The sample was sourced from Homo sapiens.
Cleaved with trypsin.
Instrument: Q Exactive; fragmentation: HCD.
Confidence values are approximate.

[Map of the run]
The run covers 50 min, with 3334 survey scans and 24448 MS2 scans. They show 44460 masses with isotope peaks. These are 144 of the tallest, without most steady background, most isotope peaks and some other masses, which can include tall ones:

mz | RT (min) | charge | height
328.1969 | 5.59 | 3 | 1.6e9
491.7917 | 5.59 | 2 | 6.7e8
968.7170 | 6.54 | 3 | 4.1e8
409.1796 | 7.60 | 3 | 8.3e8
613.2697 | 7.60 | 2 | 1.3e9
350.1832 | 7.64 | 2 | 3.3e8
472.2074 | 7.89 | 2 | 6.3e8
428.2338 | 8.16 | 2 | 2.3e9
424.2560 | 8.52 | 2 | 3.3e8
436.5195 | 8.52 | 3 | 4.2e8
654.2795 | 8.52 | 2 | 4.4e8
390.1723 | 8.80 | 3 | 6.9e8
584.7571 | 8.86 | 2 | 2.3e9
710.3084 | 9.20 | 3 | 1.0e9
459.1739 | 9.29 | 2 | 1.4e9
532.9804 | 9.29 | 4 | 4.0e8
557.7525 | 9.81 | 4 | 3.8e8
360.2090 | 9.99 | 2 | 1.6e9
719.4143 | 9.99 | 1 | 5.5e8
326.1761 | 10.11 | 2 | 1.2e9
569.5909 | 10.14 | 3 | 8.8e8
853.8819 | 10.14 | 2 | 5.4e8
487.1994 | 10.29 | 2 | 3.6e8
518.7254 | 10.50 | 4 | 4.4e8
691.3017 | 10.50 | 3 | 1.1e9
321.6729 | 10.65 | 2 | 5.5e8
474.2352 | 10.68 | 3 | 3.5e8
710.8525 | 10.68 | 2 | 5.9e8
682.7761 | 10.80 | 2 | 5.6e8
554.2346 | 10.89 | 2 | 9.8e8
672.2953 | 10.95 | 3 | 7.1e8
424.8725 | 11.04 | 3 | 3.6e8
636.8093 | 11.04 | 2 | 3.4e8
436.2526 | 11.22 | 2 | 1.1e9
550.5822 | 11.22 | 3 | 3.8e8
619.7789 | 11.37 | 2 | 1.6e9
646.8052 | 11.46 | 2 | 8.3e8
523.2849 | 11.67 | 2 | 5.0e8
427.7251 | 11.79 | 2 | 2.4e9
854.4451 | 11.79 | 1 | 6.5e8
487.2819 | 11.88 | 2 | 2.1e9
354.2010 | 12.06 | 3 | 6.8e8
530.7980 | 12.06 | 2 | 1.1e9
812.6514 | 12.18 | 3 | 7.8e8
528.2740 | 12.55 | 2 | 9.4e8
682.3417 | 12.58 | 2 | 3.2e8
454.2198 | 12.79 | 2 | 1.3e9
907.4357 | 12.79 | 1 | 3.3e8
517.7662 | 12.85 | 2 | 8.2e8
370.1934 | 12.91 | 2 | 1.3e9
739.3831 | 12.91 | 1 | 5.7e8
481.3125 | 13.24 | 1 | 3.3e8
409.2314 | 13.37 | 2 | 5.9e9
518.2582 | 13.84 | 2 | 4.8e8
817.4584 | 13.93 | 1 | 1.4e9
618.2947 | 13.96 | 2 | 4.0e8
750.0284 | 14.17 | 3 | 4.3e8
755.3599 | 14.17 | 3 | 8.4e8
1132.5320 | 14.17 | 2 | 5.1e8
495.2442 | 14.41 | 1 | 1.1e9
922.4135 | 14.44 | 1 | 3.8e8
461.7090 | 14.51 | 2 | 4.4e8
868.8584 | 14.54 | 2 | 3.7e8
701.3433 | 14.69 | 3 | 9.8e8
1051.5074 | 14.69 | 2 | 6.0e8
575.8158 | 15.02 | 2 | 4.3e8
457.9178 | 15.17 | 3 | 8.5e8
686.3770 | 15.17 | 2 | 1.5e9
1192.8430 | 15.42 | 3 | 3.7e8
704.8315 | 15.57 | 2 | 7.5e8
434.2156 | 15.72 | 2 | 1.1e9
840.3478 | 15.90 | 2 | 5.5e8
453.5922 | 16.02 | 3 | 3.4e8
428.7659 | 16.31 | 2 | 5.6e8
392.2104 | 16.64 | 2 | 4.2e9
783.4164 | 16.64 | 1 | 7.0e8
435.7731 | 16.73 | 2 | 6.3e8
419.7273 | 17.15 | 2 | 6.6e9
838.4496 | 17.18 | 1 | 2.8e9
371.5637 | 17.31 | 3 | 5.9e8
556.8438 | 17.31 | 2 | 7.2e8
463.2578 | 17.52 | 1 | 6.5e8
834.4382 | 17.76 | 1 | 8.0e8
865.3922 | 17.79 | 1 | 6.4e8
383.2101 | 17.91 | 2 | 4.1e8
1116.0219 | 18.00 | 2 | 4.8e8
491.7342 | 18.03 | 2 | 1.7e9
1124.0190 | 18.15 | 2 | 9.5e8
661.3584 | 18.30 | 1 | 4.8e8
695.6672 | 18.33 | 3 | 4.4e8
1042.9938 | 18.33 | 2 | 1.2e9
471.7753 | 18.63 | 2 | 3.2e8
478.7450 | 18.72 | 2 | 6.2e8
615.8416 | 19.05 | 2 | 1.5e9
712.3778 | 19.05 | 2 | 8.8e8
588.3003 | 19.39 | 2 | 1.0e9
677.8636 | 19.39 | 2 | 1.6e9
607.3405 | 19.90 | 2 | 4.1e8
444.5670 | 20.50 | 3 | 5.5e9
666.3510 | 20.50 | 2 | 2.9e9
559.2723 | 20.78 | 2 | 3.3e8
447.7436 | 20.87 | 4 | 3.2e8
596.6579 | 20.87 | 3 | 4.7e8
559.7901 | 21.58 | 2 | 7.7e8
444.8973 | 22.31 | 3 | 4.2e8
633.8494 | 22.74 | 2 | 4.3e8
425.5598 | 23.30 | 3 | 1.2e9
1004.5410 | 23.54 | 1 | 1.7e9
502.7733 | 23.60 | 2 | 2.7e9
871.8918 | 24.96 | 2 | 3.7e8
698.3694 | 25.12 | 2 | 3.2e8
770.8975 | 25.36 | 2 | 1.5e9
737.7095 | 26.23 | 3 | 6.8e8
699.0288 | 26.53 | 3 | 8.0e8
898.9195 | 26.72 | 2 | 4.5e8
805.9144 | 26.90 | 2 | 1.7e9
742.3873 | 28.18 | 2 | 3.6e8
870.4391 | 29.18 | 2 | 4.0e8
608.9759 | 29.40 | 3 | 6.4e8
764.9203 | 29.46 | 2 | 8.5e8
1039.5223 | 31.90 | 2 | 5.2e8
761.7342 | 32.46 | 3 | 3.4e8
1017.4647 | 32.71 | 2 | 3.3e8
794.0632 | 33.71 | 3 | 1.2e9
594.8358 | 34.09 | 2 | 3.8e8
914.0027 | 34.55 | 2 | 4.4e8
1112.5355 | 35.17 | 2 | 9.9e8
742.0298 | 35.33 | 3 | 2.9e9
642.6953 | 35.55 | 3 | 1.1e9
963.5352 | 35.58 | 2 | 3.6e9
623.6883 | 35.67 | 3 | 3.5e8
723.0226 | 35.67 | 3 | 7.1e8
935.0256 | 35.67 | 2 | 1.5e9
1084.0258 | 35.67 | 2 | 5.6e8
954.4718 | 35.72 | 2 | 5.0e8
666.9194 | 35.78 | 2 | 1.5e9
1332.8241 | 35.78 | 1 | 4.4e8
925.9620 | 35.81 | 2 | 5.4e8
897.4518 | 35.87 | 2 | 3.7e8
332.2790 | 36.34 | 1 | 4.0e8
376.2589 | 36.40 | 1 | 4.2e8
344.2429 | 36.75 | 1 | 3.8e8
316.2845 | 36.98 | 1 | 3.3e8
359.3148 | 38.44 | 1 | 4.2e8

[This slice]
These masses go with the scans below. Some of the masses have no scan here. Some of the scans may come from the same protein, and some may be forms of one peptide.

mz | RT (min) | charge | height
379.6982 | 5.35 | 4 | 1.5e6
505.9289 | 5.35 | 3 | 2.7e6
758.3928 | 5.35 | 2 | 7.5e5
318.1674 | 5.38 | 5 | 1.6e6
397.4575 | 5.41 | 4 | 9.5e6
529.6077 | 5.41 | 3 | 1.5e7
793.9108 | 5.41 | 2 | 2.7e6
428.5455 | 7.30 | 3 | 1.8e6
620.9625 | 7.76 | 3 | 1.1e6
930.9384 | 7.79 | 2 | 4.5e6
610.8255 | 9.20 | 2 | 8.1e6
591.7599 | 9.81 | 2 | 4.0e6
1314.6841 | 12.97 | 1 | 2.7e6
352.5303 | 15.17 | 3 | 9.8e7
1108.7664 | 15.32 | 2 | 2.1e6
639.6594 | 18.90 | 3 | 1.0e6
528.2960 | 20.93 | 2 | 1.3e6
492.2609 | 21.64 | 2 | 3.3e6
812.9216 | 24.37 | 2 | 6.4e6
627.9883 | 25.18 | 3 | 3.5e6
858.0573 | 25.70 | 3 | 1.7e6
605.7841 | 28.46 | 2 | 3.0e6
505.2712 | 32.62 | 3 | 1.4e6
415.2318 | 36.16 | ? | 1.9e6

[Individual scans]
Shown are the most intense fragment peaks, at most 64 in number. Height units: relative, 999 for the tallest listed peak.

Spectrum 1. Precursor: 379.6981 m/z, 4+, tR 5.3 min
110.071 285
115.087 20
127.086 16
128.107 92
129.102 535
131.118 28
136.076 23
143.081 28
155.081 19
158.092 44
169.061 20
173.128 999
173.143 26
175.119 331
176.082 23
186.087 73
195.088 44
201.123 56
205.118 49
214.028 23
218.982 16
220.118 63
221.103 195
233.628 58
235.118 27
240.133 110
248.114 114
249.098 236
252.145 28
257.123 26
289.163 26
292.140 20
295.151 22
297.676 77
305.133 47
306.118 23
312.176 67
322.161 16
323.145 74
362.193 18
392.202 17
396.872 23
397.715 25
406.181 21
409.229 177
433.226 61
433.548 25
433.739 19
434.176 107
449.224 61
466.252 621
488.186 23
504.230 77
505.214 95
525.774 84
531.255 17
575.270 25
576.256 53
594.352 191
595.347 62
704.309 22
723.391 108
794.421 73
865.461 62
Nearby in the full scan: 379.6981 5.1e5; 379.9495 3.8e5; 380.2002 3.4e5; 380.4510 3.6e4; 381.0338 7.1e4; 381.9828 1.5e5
ID: SLQHGQAAEKGPHR
How sure: 0.99
Protein: Golgi-associated kinase 1B (GASK1B, Q6UWH4)
Matched peaks:
110.071 285 imm. H
115.087 20 internal-AA-CO
127.086 16 internal-GP-CO
128.107 92 ?
129.102 535 ?
131.118 28 ?
136.076 23 ?
143.081 28 internal-AA
155.081 19 internal-GP
158.092 44 y(1)-NH3
169.061 20 ?
173.128 999 a(2)
173.143 26 ?
175.119 331 y(1)
176.082 23 ?
186.087 73 internal-GQ
195.088 44 internal-HG
201.123 56 b(2)
205.118 49 y(3)++
214.028 23 ?
218.982 16 ?
220.118 63 ?
221.103 195 ?
233.628 58 b(4)++
235.118 27 internal-PH
240.133 110 ?
248.114 114 ?
249.098 236 ?
252.145 28 ?
257.123 26 internal-GQA
289.163 26 y(8)+++
292.140 20 internal-GPH
295.151 22 y(2)-NH3
297.676 77 y(5)++
305.133 47 ?
306.118 23 ?
312.176 67 y(2)
322.161 16 ?
323.145 74 internal-QHG
362.193 18 y(6)++
392.202 17 y(3)-NH3
396.872 23 ?
397.715 25 y(7)++
406.181 21 ?
409.229 177 y(3)
433.226 61 ?
433.548 25 ?
433.739 19 ?
434.176 107 ?
449.224 61 y(4)-NH3
466.252 621 y(4)
488.186 23 ?
504.230 77 ?
505.214 95 ?
525.774 84 b(10)++
531.255 17 ?
575.270 25 ?
576.256 53 ?
594.352 191 y(5)
595.347 62 ?
704.309 22 ?
723.391 108 y(6)
794.421 73 y(7)
865.461 62 y(8)

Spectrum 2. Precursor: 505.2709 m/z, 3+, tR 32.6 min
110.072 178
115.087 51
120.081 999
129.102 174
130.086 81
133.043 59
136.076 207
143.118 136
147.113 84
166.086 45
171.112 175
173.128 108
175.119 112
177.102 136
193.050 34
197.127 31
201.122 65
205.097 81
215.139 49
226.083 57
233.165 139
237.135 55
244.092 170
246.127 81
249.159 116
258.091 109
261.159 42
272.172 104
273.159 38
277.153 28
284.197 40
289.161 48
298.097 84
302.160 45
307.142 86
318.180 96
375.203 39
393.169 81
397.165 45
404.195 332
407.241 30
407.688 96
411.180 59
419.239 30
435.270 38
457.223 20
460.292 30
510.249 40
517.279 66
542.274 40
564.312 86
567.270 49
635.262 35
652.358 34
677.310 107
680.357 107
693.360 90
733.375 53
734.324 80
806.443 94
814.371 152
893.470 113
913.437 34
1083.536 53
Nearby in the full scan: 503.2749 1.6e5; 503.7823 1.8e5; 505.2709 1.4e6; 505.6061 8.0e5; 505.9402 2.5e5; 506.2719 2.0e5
ID: LGFLGLVHC[Carbamidomethyl]LPC[Carbamidomethyl]K
How sure: 0.99
Protein: Follistatin-related protein 3 (FSTL3, O95633)
Matched peaks:
110.072 178 imm. H
115.087 51 ?
120.081 999 imm. F
129.102 174 y(1)-H2O
130.086 81 y(1)-NH3
133.043 59 imm. C(cam)
136.076 207 ?
143.118 136 a(2)
147.113 84 y(1)
166.086 45 ?
171.112 175 b(2)
173.128 108 ?
175.119 112 ?
177.102 136 internal-GF-CO
193.050 34 ?
197.127 31 ?
201.122 65 ?
205.097 81 internal-GF
215.139 49 ?
226.083 57 ?
233.165 139 internal-FL-CO
237.135 55 internal-VH
244.092 170 ?
246.127 81 ?
249.159 116 ?
258.091 109 internal-PC[Carbamidomethyl]
261.159 42 internal-FL
272.172 104 ?
273.159 38 ?
277.153 28 ?
284.197 40 internal-LGL
289.161 48 ?
298.097 84 internal-HC[Carbamidomethyl]
302.160 45 ?
307.142 86 y(2)
318.180 96 b(3)
375.203 39 internal-GFLG
393.169 81 ?
397.165 45 internal-VHC[Carbamidomethyl]
404.195 332 y(3)
407.241 30 internal-GLVH
407.688 96 y(6)++
411.180 59 internal-HC[Carbamidomethyl]L
419.239 30 ?
435.270 38 ?
457.223 20 y(7)++
460.292 30 ?
510.249 40 internal-LVHC[Carbamidomethyl]
517.279 66 y(4)
542.274 40 y(9)++
564.312 86 ?
567.270 49 ?
635.262 35 ?
652.358 34 ?
677.310 107 y(5)
680.357 107 ?
693.360 90 ?
733.375 53 ?
734.324 80 ?
806.443 94 ?
814.371 152 y(6)
893.470 113 ?
913.437 34 y(7)
1083.536 53 y(9)

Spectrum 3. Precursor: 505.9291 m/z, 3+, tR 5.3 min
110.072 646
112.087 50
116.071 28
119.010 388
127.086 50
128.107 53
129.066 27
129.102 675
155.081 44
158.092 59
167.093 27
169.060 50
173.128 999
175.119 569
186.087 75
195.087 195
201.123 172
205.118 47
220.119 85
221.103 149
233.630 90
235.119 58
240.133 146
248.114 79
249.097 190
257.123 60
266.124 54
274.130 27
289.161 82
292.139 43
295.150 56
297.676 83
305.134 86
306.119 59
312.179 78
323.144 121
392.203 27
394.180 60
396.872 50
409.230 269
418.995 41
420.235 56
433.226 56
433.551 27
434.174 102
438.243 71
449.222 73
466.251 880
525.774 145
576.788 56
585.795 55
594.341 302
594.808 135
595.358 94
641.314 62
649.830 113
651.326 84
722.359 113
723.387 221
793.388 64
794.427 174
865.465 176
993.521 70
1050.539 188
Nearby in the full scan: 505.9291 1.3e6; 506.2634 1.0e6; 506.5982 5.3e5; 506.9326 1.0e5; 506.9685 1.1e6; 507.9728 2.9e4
The same neutral mass as scan 1, at another charge and at about the same time. Recurring here: scan 1's y(3), y(3)++, y(4), y(5), y(5)++, y(6), y(7) and y(8).
ID: SLQHGQAAEKGPHR
How sure: 0.99
Protein: Golgi-associated kinase 1B (GASK1B, Q6UWH4)
Matched peaks:
110.072 646 imm. H
112.087 50 imm. R-NH3
116.071 28 ?
119.010 388 ?
127.086 50 internal-GP-CO
128.107 53 ?
129.066 27 ?
129.102 675 ?
155.081 44 internal-GP
158.092 59 y(1)-NH3
167.093 27 internal-HG-CO
169.060 50 ?
173.128 999 a(2)
175.119 569 y(1)
186.087 75 internal-GQ
195.087 195 internal-HG
201.123 172 b(2)
205.118 47 y(3)++
220.119 85 ?
221.103 149 ?
233.630 90 y(4)++
235.119 58 internal-PH
240.133 146 ?
248.114 79 ?
249.097 190 ?
257.123 60 internal-GQA
266.124 54 internal-QH
274.130 27 ?
289.161 82 y(5)-NH3++
292.139 43 internal-GPH
295.150 56 y(2)-NH3
297.676 83 y(5)++
305.134 86 ?
306.119 59 ?
312.179 78 y(2)
323.144 121 internal-QHG
392.203 27 y(3)-NH3
394.180 60 internal-HGQA
396.872 50 ?
409.230 269 y(3)
418.995 41 ?
420.235 56 internal-KGPH
433.226 56 ?
433.551 27 ?
434.174 102 ?
438.243 71 ?
449.222 73 ?
466.251 880 y(4)
525.774 145 b(10)++
576.788 56 ?
585.795 55 y(11)-NH3++
594.341 302 y(5)
594.808 135 ?
595.358 94 ?
641.314 62 ?
649.830 113 ?
651.326 84 b(6)
722.359 113 b(7)
723.387 221 y(6)
793.388 64 b(8)
794.427 174 y(7)
865.465 176 y(8)
993.521 70 y(9)
1050.539 188 b(10)

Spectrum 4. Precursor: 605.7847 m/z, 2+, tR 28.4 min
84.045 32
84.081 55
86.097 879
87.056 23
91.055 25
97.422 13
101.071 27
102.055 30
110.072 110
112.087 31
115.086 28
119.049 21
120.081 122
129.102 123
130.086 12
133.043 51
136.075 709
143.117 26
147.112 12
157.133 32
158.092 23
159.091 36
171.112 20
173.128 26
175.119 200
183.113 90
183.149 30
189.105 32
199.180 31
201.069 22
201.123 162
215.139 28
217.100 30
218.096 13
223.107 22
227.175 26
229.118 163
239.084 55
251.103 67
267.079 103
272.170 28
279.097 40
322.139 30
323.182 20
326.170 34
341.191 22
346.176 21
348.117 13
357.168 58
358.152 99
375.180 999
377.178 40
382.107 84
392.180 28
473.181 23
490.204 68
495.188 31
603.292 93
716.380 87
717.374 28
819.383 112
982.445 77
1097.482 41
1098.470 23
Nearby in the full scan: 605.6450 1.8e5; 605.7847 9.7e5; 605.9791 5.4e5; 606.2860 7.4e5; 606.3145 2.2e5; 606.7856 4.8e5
ID: IDYCILDPCR
How sure: 0.99
Protein: Delta and Notch-like epidermal growth factor-related receptor (DNER, Q8NFT8)
Matched peaks:
84.045 32 ?
84.081 55 ?
86.097 879 imm. L/I
87.056 23 ?
91.055 25 ?
97.422 13 ?
101.071 27 ?
102.055 30 ?
110.072 110 ?
112.087 31 imm. R-NH3
115.086 28 ?
119.049 21 ?
120.081 122 ?
129.102 123 ?
130.086 12 ?
133.043 51 ?
136.075 709 imm. Y
143.117 26 ?
147.112 12 ?
157.133 32 ?
158.092 23 y(1)-NH3
159.091 36 ?
171.112 20 ?
173.128 26 ?
175.119 200 y(1)
183.113 90 ?
183.149 30 ?
189.105 32 internal-CI-CO
199.180 31 internal-IL-CO
201.069 22 internal-PC
201.123 162 a(2)
215.139 28 ?
217.100 30 internal-CI
218.096 13 ?
223.107 22 ?
227.175 26 internal-IL
229.118 163 b(2)
239.084 55 internal-YC-CO
251.103 67 internal-DY-CO
267.079 103 internal-YC
272.170 28 ?
279.097 40 internal-DY
322.139 30 ?
323.182 20 ?
326.170 34 internal-LDP
341.191 22 ?
346.176 21 ?
348.117 13 ?
357.168 58 y(3)-H2O
358.152 99 y(3)-NH3
375.180 999 y(3)
377.178 40 ?
382.107 84 internal-DYC
392.180 28 b(3)
473.181 23 y(4)-NH3
490.204 68 y(4)
495.188 31 b(4)
603.292 93 y(5)
716.380 87 y(6)
717.374 28 ?
819.383 112 y(7)
982.445 77 y(8)
1097.482 41 y(9)
1098.470 23 ?

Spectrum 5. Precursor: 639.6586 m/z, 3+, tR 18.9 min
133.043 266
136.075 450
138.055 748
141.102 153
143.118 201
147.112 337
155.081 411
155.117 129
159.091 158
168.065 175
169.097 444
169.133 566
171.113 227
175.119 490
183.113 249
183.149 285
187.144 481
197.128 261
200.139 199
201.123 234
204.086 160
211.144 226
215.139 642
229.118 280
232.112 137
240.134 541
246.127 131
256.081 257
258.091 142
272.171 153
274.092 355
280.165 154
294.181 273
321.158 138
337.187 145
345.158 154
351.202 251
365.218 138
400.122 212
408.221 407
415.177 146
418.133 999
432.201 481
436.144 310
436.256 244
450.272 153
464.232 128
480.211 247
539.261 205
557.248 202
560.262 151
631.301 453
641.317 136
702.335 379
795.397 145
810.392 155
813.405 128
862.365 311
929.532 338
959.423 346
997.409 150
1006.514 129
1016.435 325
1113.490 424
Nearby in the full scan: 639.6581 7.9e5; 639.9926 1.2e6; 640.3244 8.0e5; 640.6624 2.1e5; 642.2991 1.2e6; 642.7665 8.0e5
ID: PVPAAPLSAPGPC[Carbamidomethyl]AAQPC[Carbamidomethyl]R
How sure: 0.99
Protein: Delta and Notch-like epidermal growth factor-related receptor (DNER, Q8NFT8)
Matched peaks:
133.043 266 imm. C(cam)
136.075 450 ?
138.055 748 ?
141.102 153 ?
143.118 201 ?
147.112 337 ?
155.081 411 ?
155.117 129 ?
159.091 158 ?
168.065 175 ?
169.097 444 ?
169.133 566 a(2)
171.113 227 ?
175.119 490 y(1)
183.113 249 ?
183.149 285 ?
187.144 481 ?
197.128 261 b(2)
200.139 199 ?
201.123 234 ?
204.086 160 ?
211.144 226 ?
215.139 642 ?
229.118 280 ?
232.112 137 ?
240.134 541 internal-PAA
246.127 131 ?
256.081 257 ?
258.091 142 ?
272.171 153 ?
274.092 355 ?
280.165 154 ?
294.181 273 b(3)
321.158 138 ?
337.187 145 internal-PAAP
345.158 154 ?
351.202 251 ?
365.218 138 b(4)
400.122 212 ?
408.221 407 ?
415.177 146 y(3)-NH3
418.133 999 ?
432.201 481 y(3)
436.144 310 ?
436.256 244 b(5)
450.272 153 internal-PAAPL
464.232 128 ?
480.211 247 y(8)++
539.261 205 ?
557.248 202 y(10)++
560.262 151 y(4)
631.301 453 y(5)
641.317 136 ?
702.335 379 y(6)
795.397 145 ?
810.392 155 ?
813.405 128 ?
862.365 311 y(7)
929.532 338 ?
959.423 346 y(8)
997.409 150 ?
1006.514 129 ?
1016.435 325 y(9)
1113.490 424 y(10)

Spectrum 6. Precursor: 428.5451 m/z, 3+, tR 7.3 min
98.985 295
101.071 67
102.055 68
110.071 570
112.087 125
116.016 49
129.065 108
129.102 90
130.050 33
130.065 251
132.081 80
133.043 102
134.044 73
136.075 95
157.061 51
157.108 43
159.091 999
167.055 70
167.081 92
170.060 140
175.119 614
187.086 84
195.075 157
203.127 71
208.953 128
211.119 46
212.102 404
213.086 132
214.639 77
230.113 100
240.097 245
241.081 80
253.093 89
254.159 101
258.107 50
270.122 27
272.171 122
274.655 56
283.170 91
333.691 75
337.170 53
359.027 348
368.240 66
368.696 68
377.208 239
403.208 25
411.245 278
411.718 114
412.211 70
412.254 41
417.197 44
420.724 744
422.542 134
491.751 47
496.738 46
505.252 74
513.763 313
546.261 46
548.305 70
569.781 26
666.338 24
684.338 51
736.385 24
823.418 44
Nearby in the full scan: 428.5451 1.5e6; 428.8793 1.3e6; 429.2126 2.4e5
ID: QEWSSTHPRR
How sure: 0.99
Protein: Cornulin (CRNN, Q9UBG3)
Matched peaks:
98.985 295 ?
101.071 67 a(1)
102.055 68 imm. E
110.071 570 imm. H
112.087 125 imm. R-NH3
116.016 49 ?
129.065 108 ?
129.102 90 ?
130.050 33 ?
130.065 251 ?
132.081 80 ?
133.043 102 ?
134.044 73 ?
136.075 95 ?
157.061 51 ?
157.108 43 y(1)-H2O
159.091 999 imm. W
167.055 70 ?
167.081 92 ?
170.060 140 ?
175.119 614 y(1)
187.086 84 ?
195.075 157 ?
203.127 71 ?
208.953 128 ?
211.119 46 ?
212.102 404 ?
213.086 132 ?
214.639 77 y(3)++
230.113 100 a(2)
240.097 245 b(2)-H2O
241.081 80 b(2)-NH3
253.093 89 ?
254.159 101 internal-PR
258.107 50 b(2)
270.122 27 ?
272.171 122 ?
274.655 56 y(4)-NH3++
283.170 91 y(4)++
333.691 75 y(5)++
337.170 53 ?
359.027 348 ?
368.240 66 ?
368.696 68 y(6)-NH3++
377.208 239 y(6)++
403.208 25 ?
411.245 278 y(3)-NH3
411.718 114 y(7)-H2O++
412.211 70 y(7)-NH3++
412.254 41 ?
417.197 44 ?
420.724 744 y(7)++
422.542 134 precursor-H2O+++
491.751 47 ?
496.738 46 ?
505.252 74 y(8)-NH3++
513.763 313 y(8)++
546.261 46 ?
548.305 70 y(4)-NH3
569.781 26 ?
666.338 24 ?
684.338 51 ?
736.385 24 y(6)-NH3
823.418 44 y(7)-NH3

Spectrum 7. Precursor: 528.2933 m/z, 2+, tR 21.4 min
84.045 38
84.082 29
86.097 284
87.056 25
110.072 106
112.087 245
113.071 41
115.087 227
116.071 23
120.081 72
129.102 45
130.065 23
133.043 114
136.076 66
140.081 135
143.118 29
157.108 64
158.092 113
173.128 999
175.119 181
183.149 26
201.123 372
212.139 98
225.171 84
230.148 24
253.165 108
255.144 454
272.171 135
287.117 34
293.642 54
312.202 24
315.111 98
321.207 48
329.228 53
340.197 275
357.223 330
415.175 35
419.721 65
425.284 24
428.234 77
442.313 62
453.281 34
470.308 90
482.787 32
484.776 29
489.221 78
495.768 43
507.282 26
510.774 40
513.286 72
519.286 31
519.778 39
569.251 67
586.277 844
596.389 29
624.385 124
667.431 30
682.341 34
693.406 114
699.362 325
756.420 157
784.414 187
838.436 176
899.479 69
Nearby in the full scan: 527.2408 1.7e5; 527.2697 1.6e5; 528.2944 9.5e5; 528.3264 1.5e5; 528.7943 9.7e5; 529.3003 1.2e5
ID: SRLLPGPC[Carbamidomethyl]R
How sure: 0.60
Close rivals: SLRPLGPC[Carbamidomethyl]R 0.10
Matched peaks for the leading candidate:
84.045 38 ?
84.082 29 ?
86.097 284 imm. L/I
87.056 25 ?
110.072 106 ?
112.087 245 imm. R-NH3
113.071 41 ?
115.087 227 ?
116.071 23 ?
120.081 72 ?
129.102 45 ?
130.065 23 ?
133.043 114 imm. C(cam)
136.076 66 ?
140.081 135 ?
143.118 29 ?
157.108 64 y(1)-H2O
158.092 113 y(1)-NH3
173.128 999 ?
175.119 181 y(1)
183.149 26 ?
201.123 372 ?
212.139 98 ?
225.171 84 ?
230.148 24 ?
253.165 108 ?
255.144 454 ?
272.171 135 ?
287.117 34 ?
293.642 54 y(5)++
312.202 24 ?
315.111 98 internal-GPC[Carbamidomethyl]
321.207 48 ?
329.228 53 a(3)
340.197 275 b(3)-NH3
357.223 330 b(3)
415.175 35 y(3)-NH3
419.721 65 ?
425.284 24 ?
428.234 77 ?
442.313 62 a(4)
453.281 34 b(4)-NH3
470.308 90 b(4)
482.787 32 ?
484.776 29 y(8)++
489.221 78 y(4)
495.768 43 ?
507.282 26 ?
510.774 40 ?
513.286 72 ?
519.286 31 precursor-H2O++
519.778 39 precursor-NH3++
569.251 67 y(5)-NH3
586.277 844 y(5)
596.389 29 a(6)
624.385 124 b(6)
667.431 30 ?
682.341 34 y(6)-NH3
693.406 114 ?
699.362 325 y(6)
756.420 157 ?
784.414 187 ?
838.436 176 ?
899.479 69 ?

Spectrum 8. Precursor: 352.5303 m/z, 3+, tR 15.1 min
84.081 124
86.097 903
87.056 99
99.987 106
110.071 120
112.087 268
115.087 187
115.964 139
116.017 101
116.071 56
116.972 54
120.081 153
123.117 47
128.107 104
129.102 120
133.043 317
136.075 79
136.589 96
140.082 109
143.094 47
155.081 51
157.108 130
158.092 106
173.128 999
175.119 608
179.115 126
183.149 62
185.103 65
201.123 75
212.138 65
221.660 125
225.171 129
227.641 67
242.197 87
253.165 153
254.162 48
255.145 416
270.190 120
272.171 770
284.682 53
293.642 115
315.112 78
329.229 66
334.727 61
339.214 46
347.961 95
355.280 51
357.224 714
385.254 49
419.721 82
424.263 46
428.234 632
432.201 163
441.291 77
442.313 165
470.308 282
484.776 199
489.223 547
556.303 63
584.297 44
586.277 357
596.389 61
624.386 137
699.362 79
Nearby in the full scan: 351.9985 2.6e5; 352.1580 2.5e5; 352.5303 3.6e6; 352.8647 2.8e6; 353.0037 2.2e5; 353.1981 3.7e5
ID: SRLPLGPC[Carbamidomethyl]R
How sure: 0.90
Close rivals: SRLPLGC[Carbamidomethyl]PR 0.05
Protein: Solute carrier family 22 member 2 (SLC22A2, O15244)
Matched peaks for the leading candidate:
84.081 124 ?
86.097 903 imm. L/I
87.056 99 ?
99.987 106 ?
110.071 120 ?
112.087 268 imm. R-NH3
115.087 187 ?
115.964 139 ?
116.017 101 ?
116.071 56 ?
116.972 54 ?
120.081 153 ?
123.117 47 ?
128.107 104 ?
129.102 120 ?
133.043 317 imm. C(cam)
136.075 79 ?
136.589 96 ?
140.082 109 ?
143.094 47 ?
155.081 51 ?
157.108 130 y(1)-H2O
158.092 106 y(1)-NH3
173.128 999 ?
175.119 608 y(1)
179.115 126 b(3)++
183.149 62 ?
185.103 65 ?
201.123 75 ?
212.138 65 ?
221.660 125 ?
225.171 129 ?
227.641 67 b(4)++
242.197 87 ?
253.165 153 ?
254.162 48 ?
255.145 416 ?
270.190 120 ?
272.171 770 ?
284.682 53 ?
293.642 115 ?
315.112 78 internal-GPC[Carbamidomethyl]
329.229 66 a(3)
334.727 61 ?
339.214 46 b(3)-H2O
347.961 95 ?
355.280 51 ?
357.224 714 b(3)
385.254 49 ?
419.721 82 ?
424.263 46 ?
428.234 632 ?
432.201 163 y(3)
441.291 77 ?
442.313 165 ?
470.308 282 ?
484.776 199 y(8)++
489.223 547 y(4)
556.303 63 ?
584.297 44 ?
586.277 357 ?
596.389 61 a(6)
624.386 137 b(6)
699.362 79 y(6)

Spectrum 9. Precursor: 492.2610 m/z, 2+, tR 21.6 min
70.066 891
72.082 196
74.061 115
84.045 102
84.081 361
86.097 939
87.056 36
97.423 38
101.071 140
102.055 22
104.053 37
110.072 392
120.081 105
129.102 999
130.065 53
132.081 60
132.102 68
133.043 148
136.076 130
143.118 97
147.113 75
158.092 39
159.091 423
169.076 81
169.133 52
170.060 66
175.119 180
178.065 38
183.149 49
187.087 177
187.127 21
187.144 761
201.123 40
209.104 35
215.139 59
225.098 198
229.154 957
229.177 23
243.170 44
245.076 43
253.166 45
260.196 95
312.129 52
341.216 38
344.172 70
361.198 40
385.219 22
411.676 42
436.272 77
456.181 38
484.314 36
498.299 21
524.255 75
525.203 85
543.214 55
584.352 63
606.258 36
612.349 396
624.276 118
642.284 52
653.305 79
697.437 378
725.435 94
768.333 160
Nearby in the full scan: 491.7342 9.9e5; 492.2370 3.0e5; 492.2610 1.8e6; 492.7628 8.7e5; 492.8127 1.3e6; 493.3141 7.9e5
ID: SHSSGSVLPL
How sure: 0.99
Protein: Macrophage colony-stimulating factor 1 (CSF1, P09603)
Matched peaks:
70.066 891 imm. P
72.082 196 imm. V
74.061 115 ?
84.045 102 ?
84.081 361 ?
86.097 939 imm. L/I
87.056 36 ?
97.423 38 ?
101.071 140 ?
102.055 22 ?
104.053 37 ?
110.072 392 imm. H
120.081 105 ?
129.102 999 ?
130.065 53 ?
132.081 60 ?
132.102 68 y(1)
133.043 148 ?
136.076 130 ?
143.118 97 ?
147.113 75 ?
158.092 39 ?
159.091 423 ?
169.076 81 ?
169.133 52 ?
170.060 66 ?
175.119 180 ?
178.065 38 ?
183.149 49 ?
187.087 177 ?
187.127 21 ?
187.144 761 ?
201.123 40 ?
209.104 35 ?
215.139 59 ?
225.098 198 b(2)
229.154 957 y(2)
229.177 23 ?
243.170 44 ?
245.076 43 ?
253.166 45 ?
260.196 95 ?
312.129 52 b(3)
341.216 38 ?
344.172 70 ?
361.198 40 ?
385.219 22 ?
411.676 42 ?
436.272 77 ?
456.181 38 b(5)
484.314 36 ?
498.299 21 ?
524.255 75 ?
525.203 85 b(6)-H2O
543.214 55 b(6)
584.352 63 ?
606.258 36 ?
612.349 396 ?
624.276 118 b(7)-H2O
642.284 52 b(7)
653.305 79 ?
697.437 378 ?
725.435 94 ?
768.333 160 ?

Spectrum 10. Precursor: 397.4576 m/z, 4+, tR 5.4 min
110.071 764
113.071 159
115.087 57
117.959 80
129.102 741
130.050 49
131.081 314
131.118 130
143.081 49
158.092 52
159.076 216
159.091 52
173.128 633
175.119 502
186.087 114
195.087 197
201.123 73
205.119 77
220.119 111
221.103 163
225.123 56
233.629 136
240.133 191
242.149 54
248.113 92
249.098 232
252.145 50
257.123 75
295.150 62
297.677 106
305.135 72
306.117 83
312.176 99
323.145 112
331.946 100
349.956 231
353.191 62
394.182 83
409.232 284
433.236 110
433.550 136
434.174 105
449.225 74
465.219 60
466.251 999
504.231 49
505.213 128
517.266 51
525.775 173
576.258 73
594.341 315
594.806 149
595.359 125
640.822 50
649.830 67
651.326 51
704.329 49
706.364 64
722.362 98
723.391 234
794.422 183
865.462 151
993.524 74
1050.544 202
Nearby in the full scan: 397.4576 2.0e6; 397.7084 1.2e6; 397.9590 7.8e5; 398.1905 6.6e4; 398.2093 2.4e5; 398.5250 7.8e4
Against scan 3, this peptide measures about 71.04 Da heavier. Recurring here: scan 3's y(4), y(4)++, y(5), y(5)++, y(6), y(7), y(8) and y(9). Shifted by that mass: scan 3's b(6) to 722.362 (b(7) here).
ID: ASLQHGQAAEKGPHR
How sure: 0.99
Protein: Golgi-associated kinase 1B (GASK1B, Q6UWH4)
Matched peaks:
110.071 764 imm. H
113.071 159 ?
115.087 57 internal-AA-CO
117.959 80 ?
129.102 741 ?
130.050 49 ?
131.081 314 a(2)
131.118 130 ?
143.081 49 internal-AA
158.092 52 y(1)-NH3
159.076 216 b(2)
159.091 52 ?
173.128 633 internal-SL-CO
175.119 502 y(1)
186.087 114 internal-GQ
195.087 197 internal-HG
201.123 73 internal-SL
205.119 77 y(3)++
220.119 111 ?
221.103 163 ?
225.123 56 ?
233.629 136 y(4)++
240.133 191 ?
242.149 54 internal-LQ
248.113 92 ?
249.098 232 ?
252.145 50 ?
257.123 75 internal-GQA
295.150 62 y(2)-NH3
297.677 106 y(5)++
305.135 72 ?
306.117 83 ?
312.176 99 y(2)
323.145 112 internal-QHG
331.946 100 ?
349.956 231 ?
353.191 62 y(6)-H2O++
394.182 83 internal-HGQA
409.232 284 y(3)
433.236 110 y(8)++
433.550 136 ?
434.174 105 ?
449.225 74 y(4)-NH3
465.219 60 ?
466.251 999 y(4)
504.231 49 ?
505.213 128 ?
517.266 51 y(10)-NH3++
525.775 173 y(10)++
576.258 73 ?
594.341 315 y(5)
594.806 149 ?
595.359 125 ?
640.822 50 ?
649.830 67 ?
651.326 51 ?
704.329 49 ?
706.364 64 y(6)-NH3
722.362 98 b(7)
723.391 234 y(6)
794.422 183 y(7)
865.462 151 y(8)
993.524 74 y(9)
1050.544 202 y(10)

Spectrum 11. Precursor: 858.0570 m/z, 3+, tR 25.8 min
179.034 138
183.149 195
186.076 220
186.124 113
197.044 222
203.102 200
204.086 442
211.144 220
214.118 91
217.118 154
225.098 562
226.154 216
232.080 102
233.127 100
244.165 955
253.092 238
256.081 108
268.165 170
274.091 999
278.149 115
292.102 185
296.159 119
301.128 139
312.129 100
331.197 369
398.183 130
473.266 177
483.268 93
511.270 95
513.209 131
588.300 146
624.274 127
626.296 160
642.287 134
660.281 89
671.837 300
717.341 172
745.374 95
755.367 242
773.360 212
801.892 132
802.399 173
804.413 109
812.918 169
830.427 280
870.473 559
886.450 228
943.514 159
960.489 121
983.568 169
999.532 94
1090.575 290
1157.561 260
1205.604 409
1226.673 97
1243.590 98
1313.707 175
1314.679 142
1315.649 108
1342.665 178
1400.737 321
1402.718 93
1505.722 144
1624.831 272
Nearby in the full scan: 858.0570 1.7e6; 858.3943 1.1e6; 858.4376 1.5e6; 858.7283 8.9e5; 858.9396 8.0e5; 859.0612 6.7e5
ID: no peptide assigned

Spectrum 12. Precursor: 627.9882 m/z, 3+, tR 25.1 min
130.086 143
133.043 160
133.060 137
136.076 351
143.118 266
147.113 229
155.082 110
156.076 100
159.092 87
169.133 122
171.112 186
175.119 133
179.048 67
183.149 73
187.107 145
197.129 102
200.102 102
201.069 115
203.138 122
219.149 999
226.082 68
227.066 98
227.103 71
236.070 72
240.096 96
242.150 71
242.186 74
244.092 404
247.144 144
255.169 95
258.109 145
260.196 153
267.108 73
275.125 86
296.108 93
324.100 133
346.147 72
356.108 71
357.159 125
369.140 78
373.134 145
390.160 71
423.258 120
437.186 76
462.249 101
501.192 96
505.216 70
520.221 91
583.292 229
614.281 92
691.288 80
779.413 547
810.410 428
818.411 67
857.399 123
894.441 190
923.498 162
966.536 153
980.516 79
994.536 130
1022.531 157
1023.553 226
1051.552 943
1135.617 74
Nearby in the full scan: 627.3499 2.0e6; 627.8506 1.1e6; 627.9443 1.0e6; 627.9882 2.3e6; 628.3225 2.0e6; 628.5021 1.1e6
ID: FVDQEQLKDPVC[Carbamidomethyl]YLK
How sure: 0.99
Protein: Macrophage colony-stimulating factor 1 (CSF1, P09603)
Matched peaks:
130.086 143 y(1)-NH3
133.043 160 imm. C(cam)
133.060 137 ?
136.076 351 imm. Y
143.118 266 ?
147.113 229 y(1)
155.082 110 ?
156.076 100 ?
159.092 87 ?
169.133 122 ?
171.112 186 ?
175.119 133 ?
179.048 67 ?
183.149 73 ?
187.107 145 ?
197.129 102 ?
200.102 102 ?
201.069 115 ?
203.138 122 ?
219.149 999 a(2)
226.082 68 ?
227.066 98 ?
227.103 71 ?
236.070 72 ?
240.096 96 ?
242.150 71 ?
242.186 74 y(2)-H2O
244.092 404 ?
247.144 144 b(2)
255.169 95 ?
258.109 145 ?
260.196 153 y(2)
267.108 73 ?
275.125 86 ?
296.108 93 ?
324.100 133 ?
346.147 72 ?
356.108 71 ?
357.159 125 internal-PVC[Carbamidomethyl]
369.140 78 ?
373.134 145 internal-DQE
390.160 71 ?
423.258 120 y(3)
437.186 76 internal-C[Carbamidomethyl]YL
462.249 101 ?
501.192 96 internal-DQEQ
505.216 70 ?
520.221 91 internal-PVC[Carbamidomethyl]Y
583.292 229 y(4)
614.281 92 ?
691.288 80 ?
779.413 547 y(6)
810.410 428 ?
818.411 67 y(13)++
857.399 123 ?
894.441 190 y(7)
923.498 162 ?
966.536 153 ?
980.516 79 ?
994.536 130 ?
1022.531 157 y(8)
1023.553 226 ?
1051.552 943 ?
1135.617 74 y(9)

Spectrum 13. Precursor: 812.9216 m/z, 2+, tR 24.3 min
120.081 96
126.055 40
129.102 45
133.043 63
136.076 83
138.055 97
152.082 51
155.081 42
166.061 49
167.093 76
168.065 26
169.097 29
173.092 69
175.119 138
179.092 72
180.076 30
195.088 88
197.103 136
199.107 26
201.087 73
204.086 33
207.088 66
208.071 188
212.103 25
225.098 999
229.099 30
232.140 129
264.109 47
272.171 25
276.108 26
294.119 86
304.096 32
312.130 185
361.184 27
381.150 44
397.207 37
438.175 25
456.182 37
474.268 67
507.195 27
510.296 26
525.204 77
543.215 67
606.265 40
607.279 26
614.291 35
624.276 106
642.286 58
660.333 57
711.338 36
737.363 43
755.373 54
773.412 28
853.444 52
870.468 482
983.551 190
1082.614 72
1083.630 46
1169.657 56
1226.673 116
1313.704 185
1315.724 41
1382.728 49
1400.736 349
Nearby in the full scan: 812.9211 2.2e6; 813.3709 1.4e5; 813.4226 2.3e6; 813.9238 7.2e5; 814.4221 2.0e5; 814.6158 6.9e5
Compared with scan 9, the neutral mass is about 641.32 Da heavier. Recurring here: that scan's b(2), b(3), b(5), b(6) and b(7). Moved by the same mass: that scan's y(1) to 773.412 (y(7) here), y(2) to 870.468 (y(8) here).
ID: SHSSGSVLPLGELEGR
How sure: 0.99
Protein: Macrophage colony-stimulating factor 1 (CSF1, P09603)
Matched peaks:
120.081 96 ?
126.055 40 ?
129.102 45 ?
133.043 63 ?
136.076 83 ?
138.055 97 ?
152.082 51 ?
155.081 42 ?
166.061 49 ?
167.093 76 ?
168.065 26 ?
169.097 29 ?
173.092 69 ?
175.119 138 y(1)
179.092 72 ?
180.076 30 ?
195.088 88 ?
197.103 136 a(2)
199.107 26 ?
201.087 73 ?
204.086 33 ?
207.088 66 b(2)-H2O
208.071 188 ?
212.103 25 ?
225.098 999 b(2)
229.099 30 ?
232.140 129 y(2)
264.109 47 ?
272.171 25 ?
276.108 26 ?
294.119 86 b(3)-H2O
304.096 32 ?
312.130 185 b(3)
361.184 27 y(3)
381.150 44 b(4)-H2O
397.207 37 internal-PLGE
438.175 25 b(5)-H2O
456.182 37 b(5)
474.268 67 y(4)
507.195 27 ?
510.296 26 internal-PLGEL
525.204 77 b(6)-H2O
543.215 67 b(6)
606.265 40 ?
607.279 26 ?
614.291 35 a(7)
624.276 106 b(7)-H2O
642.286 58 b(7)
660.333 57 y(6)
711.338 36 ?
737.363 43 b(8)-H2O
755.373 54 b(8)
773.412 28 y(7)
853.444 52 y(8)-NH3
870.468 482 y(8)
983.551 190 y(9)
1082.614 72 y(10)
1083.630 46 ?
1169.657 56 y(11)
1226.673 116 y(12)
1313.704 185 y(13)
1315.724 41 ?
1382.728 49 y(14)-H2O
1400.736 349 y(14)

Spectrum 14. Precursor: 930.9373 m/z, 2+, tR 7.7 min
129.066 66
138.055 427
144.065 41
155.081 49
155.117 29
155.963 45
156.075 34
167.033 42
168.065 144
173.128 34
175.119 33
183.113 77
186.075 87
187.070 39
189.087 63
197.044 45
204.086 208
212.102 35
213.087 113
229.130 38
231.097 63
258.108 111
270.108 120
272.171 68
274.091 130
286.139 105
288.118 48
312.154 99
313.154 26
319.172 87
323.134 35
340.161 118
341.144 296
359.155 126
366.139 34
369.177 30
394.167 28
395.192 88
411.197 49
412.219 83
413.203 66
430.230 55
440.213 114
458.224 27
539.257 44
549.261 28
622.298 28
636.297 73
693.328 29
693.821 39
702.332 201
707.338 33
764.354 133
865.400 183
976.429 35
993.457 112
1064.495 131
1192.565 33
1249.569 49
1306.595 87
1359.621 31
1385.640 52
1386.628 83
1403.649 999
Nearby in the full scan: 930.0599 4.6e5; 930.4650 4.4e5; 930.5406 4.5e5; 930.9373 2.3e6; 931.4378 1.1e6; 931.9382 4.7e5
ID: AGETVPGGQAQTGASTESGR
How sure: 0.99
Protein: Cornulin (CRNN, Q9UBG3)
Matched peaks:
129.066 66 b(2)
138.055 427 ?
144.065 41 ?
155.081 49 internal-PG
155.117 29 ?
155.963 45 ?
156.075 34 ?
167.033 42 ?
168.065 144 ?
173.128 34 ?
175.119 33 y(1)
183.113 77 ?
186.075 87 ?
187.070 39 internal-GE
189.087 63 internal-ST
197.044 45 ?
204.086 208 ?
212.102 35 internal-PGG
213.087 113 internal-ET-H2O
229.130 38 ?
231.097 63 internal-ET
258.108 111 b(3)
270.108 120 internal-GET-H2O
272.171 68 ?
274.091 130 ?
286.139 105 ?
288.118 48 internal-GET
312.154 99 ?
313.154 26 ?
319.172 87 y(3)
323.134 35 ?
340.161 118 internal-PGGQ
341.144 296 b(4)-H2O
359.155 126 b(4)
366.139 34 ?
369.177 30 ?
394.167 28 ?
395.192 88 ?
411.197 49 internal-PGGQA
412.219 83 ?
413.203 66 ?
430.230 55 a(5)
440.213 114 b(5)-H2O
458.224 27 b(5)
539.257 44 internal-PGGQAQ
549.261 28 y(5)
622.298 28 ?
636.297 73 y(6)
693.328 29 y(15)-H2O++
693.821 39 y(15)-NH3++
702.332 201 y(15)++
707.338 33 ?
764.354 133 y(8)
865.400 183 y(9)
976.429 35 y(10)-NH3
993.457 112 y(10)
1064.495 131 y(11)
1192.565 33 ?
1249.569 49 y(13)
1306.595 87 y(14)
1359.621 31 ?
1385.640 52 y(15)-H2O
1386.628 83 y(15)-NH3
1403.649 999 y(15)

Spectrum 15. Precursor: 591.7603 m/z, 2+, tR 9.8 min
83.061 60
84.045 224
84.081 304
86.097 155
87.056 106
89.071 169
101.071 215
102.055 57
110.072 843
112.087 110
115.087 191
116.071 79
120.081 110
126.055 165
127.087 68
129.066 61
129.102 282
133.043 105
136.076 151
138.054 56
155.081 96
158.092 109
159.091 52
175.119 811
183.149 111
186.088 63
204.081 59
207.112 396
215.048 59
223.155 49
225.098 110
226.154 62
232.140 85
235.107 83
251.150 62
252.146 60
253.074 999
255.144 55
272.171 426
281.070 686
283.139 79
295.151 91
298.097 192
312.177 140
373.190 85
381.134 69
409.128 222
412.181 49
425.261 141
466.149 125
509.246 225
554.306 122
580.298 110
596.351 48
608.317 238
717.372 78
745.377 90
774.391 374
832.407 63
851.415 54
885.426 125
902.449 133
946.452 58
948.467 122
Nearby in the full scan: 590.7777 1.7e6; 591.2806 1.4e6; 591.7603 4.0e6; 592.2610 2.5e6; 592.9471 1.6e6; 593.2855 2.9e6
ID: C[Pyro-carbamidomethyl]HQGYELHR
How sure: 0.75
Protein: EGF-containing fibulin-like extracellular matrix protein 2 (EFEMP2, O95967), if the peptide is right
Matched peaks:
83.061 60 ?
84.045 224 imm. E-H2O
84.081 304 ?
86.097 155 imm. L/I
87.056 106 ?
89.071 169 ?
101.071 215 imm. Q
102.055 57 imm. E
110.072 843 imm. H
112.087 110 imm. R-NH3
115.087 191 ?
116.071 79 ?
120.081 110 ?
126.055 165 ?
127.087 68 ?
129.066 61 ?
129.102 282 ?
133.043 105 ?
136.076 151 imm. Y
138.054 56 ?
155.081 96 ?
158.092 109 y(1)-NH3
159.091 52 ?
175.119 811 y(1)
183.149 111 ?
186.088 63 internal-QG
204.081 59 ?
207.112 396 ?
215.048 59 ?
223.155 49 internal-LH-CO
225.098 110 ?
226.154 62 ?
232.140 85 ?
235.107 83 ?
251.150 62 internal-LH
252.146 60 ?
253.074 999 a(2)
255.144 55 ?
272.171 426 ?
281.070 686 b(2)
283.139 79 ?
295.151 91 y(2)-NH3
298.097 192 ?
312.177 140 y(2)
373.190 85 ?
381.134 69 a(3)
409.128 222 b(3)
412.181 49 ?
425.261 141 y(3)
466.149 125 b(4)
509.246 225 ?
554.306 122 y(4)
580.298 110 ?
596.351 48 ?
608.317 238 ?
717.372 78 y(5)
745.377 90 ?
774.391 374 y(6)
832.407 63 ?
851.415 54 ?
885.426 125 y(7)-NH3
902.449 133 y(7)
946.452 58 ?
948.467 122 ?

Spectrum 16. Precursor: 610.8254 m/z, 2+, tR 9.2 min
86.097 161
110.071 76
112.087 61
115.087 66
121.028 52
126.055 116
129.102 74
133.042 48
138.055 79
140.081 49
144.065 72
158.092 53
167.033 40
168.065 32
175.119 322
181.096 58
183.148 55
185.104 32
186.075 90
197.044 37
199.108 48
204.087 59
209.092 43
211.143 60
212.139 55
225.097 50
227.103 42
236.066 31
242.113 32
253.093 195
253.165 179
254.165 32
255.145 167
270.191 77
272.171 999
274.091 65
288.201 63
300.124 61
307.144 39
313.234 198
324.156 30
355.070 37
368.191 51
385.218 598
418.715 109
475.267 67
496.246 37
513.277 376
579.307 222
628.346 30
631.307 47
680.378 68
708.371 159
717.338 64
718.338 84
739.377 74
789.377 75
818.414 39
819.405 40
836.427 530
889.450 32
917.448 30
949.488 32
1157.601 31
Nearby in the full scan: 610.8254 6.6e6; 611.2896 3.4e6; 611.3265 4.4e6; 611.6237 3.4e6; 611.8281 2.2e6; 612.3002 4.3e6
ID: LRDPPEPGSPR
How sure: 0.99
Protein: Macrophage colony-stimulating factor 1 (CSF1, P09603)
Matched peaks:
86.097 161 imm. L/I
110.071 76 ?
112.087 61 imm. R-NH3
115.087 66 ?
121.028 52 ?
126.055 116 ?
129.102 74 ?
133.042 48 ?
138.055 79 ?
140.081 49 ?
144.065 72 ?
158.092 53 y(1)-NH3
167.033 40 ?
168.065 32 ?
175.119 322 y(1)
181.096 58 ?
183.148 55 ?
185.104 32 ?
186.075 90 ?
197.044 37 ?
199.108 48 internal-PE-CO
204.087 59 ?
209.092 43 internal-PE-H2O
211.143 60 ?
212.139 55 ?
225.097 50 ?
227.103 42 internal-PE
236.066 31 ?
242.113 32 internal-PGS
253.093 195 ?
253.165 179 b(2)-NH3
254.165 32 ?
255.145 167 y(2)-NH3
270.191 77 b(2)
272.171 999 y(2)
274.091 65 ?
288.201 63 ?
300.124 61 ?
307.144 39 ?
313.234 198 ?
324.156 30 internal-PPE
355.070 37 ?
368.191 51 b(3)-NH3
385.218 598 b(3)
418.715 109 y(8)++
475.267 67 ?
496.246 37 y(5)-NH3
513.277 376 y(5)
579.307 222 ?
628.346 30 ?
631.307 47 ?
680.378 68 ?
708.371 159 b(6)
717.338 64 ?
718.338 84 ?
739.377 74 y(7)
789.377 75 ?
818.414 39 y(8)-H2O
819.405 40 y(8)-NH3
836.427 530 y(8)
889.450 32 ?
917.448 30 ?
949.488 32 ?
1157.601 31 ?

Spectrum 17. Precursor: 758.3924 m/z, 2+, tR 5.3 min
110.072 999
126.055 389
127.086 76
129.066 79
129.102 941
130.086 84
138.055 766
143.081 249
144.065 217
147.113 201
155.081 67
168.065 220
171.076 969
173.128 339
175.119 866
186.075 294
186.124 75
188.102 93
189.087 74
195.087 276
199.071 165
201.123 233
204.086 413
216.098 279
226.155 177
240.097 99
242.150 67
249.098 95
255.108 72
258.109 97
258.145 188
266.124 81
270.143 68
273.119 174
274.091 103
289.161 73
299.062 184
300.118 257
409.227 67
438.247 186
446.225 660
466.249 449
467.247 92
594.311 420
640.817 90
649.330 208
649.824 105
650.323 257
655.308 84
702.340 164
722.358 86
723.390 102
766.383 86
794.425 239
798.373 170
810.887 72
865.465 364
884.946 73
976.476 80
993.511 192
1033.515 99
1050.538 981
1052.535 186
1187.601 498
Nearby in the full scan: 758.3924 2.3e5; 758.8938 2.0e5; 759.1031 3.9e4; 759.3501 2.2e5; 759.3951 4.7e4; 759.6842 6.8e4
Same neutral mass as scan 3, in a different charge state and at about the same time. Shared peaks include scan 3's b(7), b(10), y(1), y(3), y(6), y(7), y(8) and y(9).
ID: SLQHGQAAEKGPHR
How sure: 0.99
Protein: Golgi-associated kinase 1B (GASK1B, Q6UWH4)
Matched peaks:
110.072 999 imm. H
126.055 389 ?
127.086 76 ?
129.066 79 ?
129.102 941 ?
130.086 84 ?
138.055 766 ?
143.081 249 ?
144.065 217 ?
147.113 201 ?
155.081 67 ?
168.065 220 ?
171.076 969 ?
173.128 339 a(2)
175.119 866 y(1)
186.075 294 ?
186.124 75 ?
188.102 93 ?
189.087 74 ?
195.087 276 ?
199.071 165 ?
201.123 233 b(2)
204.086 413 ?
216.098 279 ?
226.155 177 ?
240.097 99 ?
242.150 67 ?
249.098 95 ?
255.108 72 ?
258.109 97 ?
258.145 188 ?
266.124 81 ?
270.143 68 ?
273.119 174 ?
274.091 103 ?
289.161 73 ?
299.062 184 ?
300.118 257 ?
409.227 67 y(3)
438.247 186 a(4)
446.225 660 ?
466.249 449 b(4)
467.247 92 ?
594.311 420 y(11)++
640.817 90 ?
649.330 208 y(12)-H2O++
649.824 105 y(12)-NH3++
650.323 257 ?
655.308 84 ?
702.340 164 ?
722.358 86 b(7)
723.390 102 y(6)
766.383 86 ?
794.425 239 y(7)
798.373 170 ?
810.887 72 ?
865.465 364 y(8)
884.946 73 ?
976.476 80 ?
993.511 192 y(9)
1033.515 99 b(10)-NH3
1050.538 981 b(10)
1052.535 186 ?
1187.601 498 y(11)

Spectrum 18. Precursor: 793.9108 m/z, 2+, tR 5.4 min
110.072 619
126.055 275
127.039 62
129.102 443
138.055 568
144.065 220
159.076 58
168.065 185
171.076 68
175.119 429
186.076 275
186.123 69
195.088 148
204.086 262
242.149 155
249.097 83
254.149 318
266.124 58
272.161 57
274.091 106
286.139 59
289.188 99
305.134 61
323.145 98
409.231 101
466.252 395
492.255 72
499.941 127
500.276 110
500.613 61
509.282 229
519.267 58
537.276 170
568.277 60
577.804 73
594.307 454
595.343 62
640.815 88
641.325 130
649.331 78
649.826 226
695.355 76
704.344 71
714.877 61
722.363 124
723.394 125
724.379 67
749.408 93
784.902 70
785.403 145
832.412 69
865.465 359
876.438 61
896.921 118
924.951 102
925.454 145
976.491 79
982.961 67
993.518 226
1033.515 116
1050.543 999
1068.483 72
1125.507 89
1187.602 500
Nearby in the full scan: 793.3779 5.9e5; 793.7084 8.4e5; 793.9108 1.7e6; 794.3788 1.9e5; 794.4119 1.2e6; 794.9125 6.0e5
The same neutral mass as scan 10, in a different charge state and at about the same time. Recurring here: scan 10's b(7), y(1), y(3), y(4), y(6), y(8), y(9) and y(10).
ID: ASLQHGQAAEKGPHR
How sure: 0.99
Protein: Golgi-associated kinase 1B (GASK1B, Q6UWH4)
Matched peaks:
110.072 619 imm. H
126.055 275 ?
127.039 62 ?
129.102 443 ?
138.055 568 ?
144.065 220 ?
159.076 58 b(2)
168.065 185 ?
171.076 68 ?
175.119 429 y(1)
186.076 275 ?
186.123 69 internal-KG
195.088 148 internal-HG
204.086 262 ?
242.149 155 internal-LQ
249.097 83 ?
254.149 318 b(3)-H2O
266.124 58 internal-QH
272.161 57 b(3)
274.091 106 ?
286.139 59 ?
289.188 99 ?
305.134 61 ?
323.145 98 internal-QHG
409.231 101 y(3)
466.252 395 y(4)
492.255 72 ?
499.941 127 ?
500.276 110 ?
500.613 61 ?
509.282 229 a(5)
519.267 58 b(5)-H2O
537.276 170 b(5)
568.277 60 ?
577.804 73 ?
594.307 454 ?
595.343 62 ?
640.815 88 ?
641.325 130 ?
649.331 78 y(12)-H2O++
649.826 226 y(12)-NH3++
695.355 76 ?
704.344 71 b(7)-H2O
714.877 61 y(13)++
722.363 124 b(7)
723.394 125 y(6)
724.379 67 ?
749.408 93 ?
784.902 70 precursor-H2O++
785.403 145 precursor-NH3++
832.412 69 ?
865.465 359 y(8)
876.438 61 ?
896.921 118 ?
924.951 102 ?
925.454 145 ?
976.491 79 y(9)-NH3
982.961 67 ?
993.518 226 y(9)
1033.515 116 y(10)-NH3
1050.543 999 y(10)
1068.483 72 ?
1125.507 89 ?
1187.602 500 y(11)

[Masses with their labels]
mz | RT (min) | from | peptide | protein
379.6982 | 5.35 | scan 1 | SLQHGQAAEKGPHR | GASK1B
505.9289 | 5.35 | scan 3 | SLQHGQAAEKGPHR | GASK1B
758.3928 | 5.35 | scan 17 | SLQHGQAAEKGPHR | GASK1B
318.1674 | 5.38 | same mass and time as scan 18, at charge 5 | ASLQHGQAAEKGPHR | GASK1B
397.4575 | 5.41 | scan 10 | ASLQHGQAAEKGPHR | GASK1B
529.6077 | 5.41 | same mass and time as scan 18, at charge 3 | ASLQHGQAAEKGPHR | GASK1B
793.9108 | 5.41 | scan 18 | ASLQHGQAAEKGPHR | GASK1B
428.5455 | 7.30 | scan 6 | QEWSSTHPRR | CRNN
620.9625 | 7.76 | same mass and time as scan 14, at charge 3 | AGETVPGGQAQTGASTESGR | CRNN
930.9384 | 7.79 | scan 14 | AGETVPGGQAQTGASTESGR | CRNN
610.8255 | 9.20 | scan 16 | LRDPPEPGSPR | CSF1
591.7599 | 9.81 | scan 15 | C[Pyro-carbamidomethyl]HQGYELHR (uncertain) | EFEMP2, if the peptide is right
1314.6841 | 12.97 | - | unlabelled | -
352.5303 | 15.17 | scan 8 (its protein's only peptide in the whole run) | SRLPLGPC[Carbamidomethyl]R | SLC22A2 (rests on one peptide)
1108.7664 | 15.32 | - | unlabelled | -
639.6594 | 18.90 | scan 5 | PVPAAPLSAPGPC[Carbamidomethyl]AAQPC[Carbamidomethyl]R | DNER
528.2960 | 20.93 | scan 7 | SRLLPGPC[Carbamidomethyl]R (uncertain) | -
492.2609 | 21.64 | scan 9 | SHSSGSVLPL | CSF1
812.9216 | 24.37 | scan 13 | SHSSGSVLPLGELEGR | CSF1
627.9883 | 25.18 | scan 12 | FVDQEQLKDPVC[Carbamidomethyl]YLK | CSF1
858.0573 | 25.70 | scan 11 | unlabelled | -
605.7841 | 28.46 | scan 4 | IDYCILDPCR | DNER
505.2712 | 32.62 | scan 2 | LGFLGLVHC[Carbamidomethyl]LPC[Carbamidomethyl]K | FSTL3
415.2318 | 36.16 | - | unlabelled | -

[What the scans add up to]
- Scans 1, 3, 10, 17 and 18: 2 peptides of Golgi-associated kinase 1B (GASK1B, Q6UWH4). These scans cover residues 58-72 of its 519 residues.
- Scans 4 and 5: 2 peptides of Delta and Notch-like epidermal growth factor-related receptor (DNER, Q8NFT8). These scans cover residues 36-54 and 393-402 of its 737 residues.
- Scans 6 and 14: 2 peptides of Cornulin (CRNN, Q9UBG3). These scans cover residues 395-424 of its 495 residues.
- Scans 9, 12, 13 and 16: 4 peptides of Macrophage colony-stimulating factor 1 (CSF1, P09603). These scans cover residues 69-83, 394-404 and 428-443 of its 554 residues.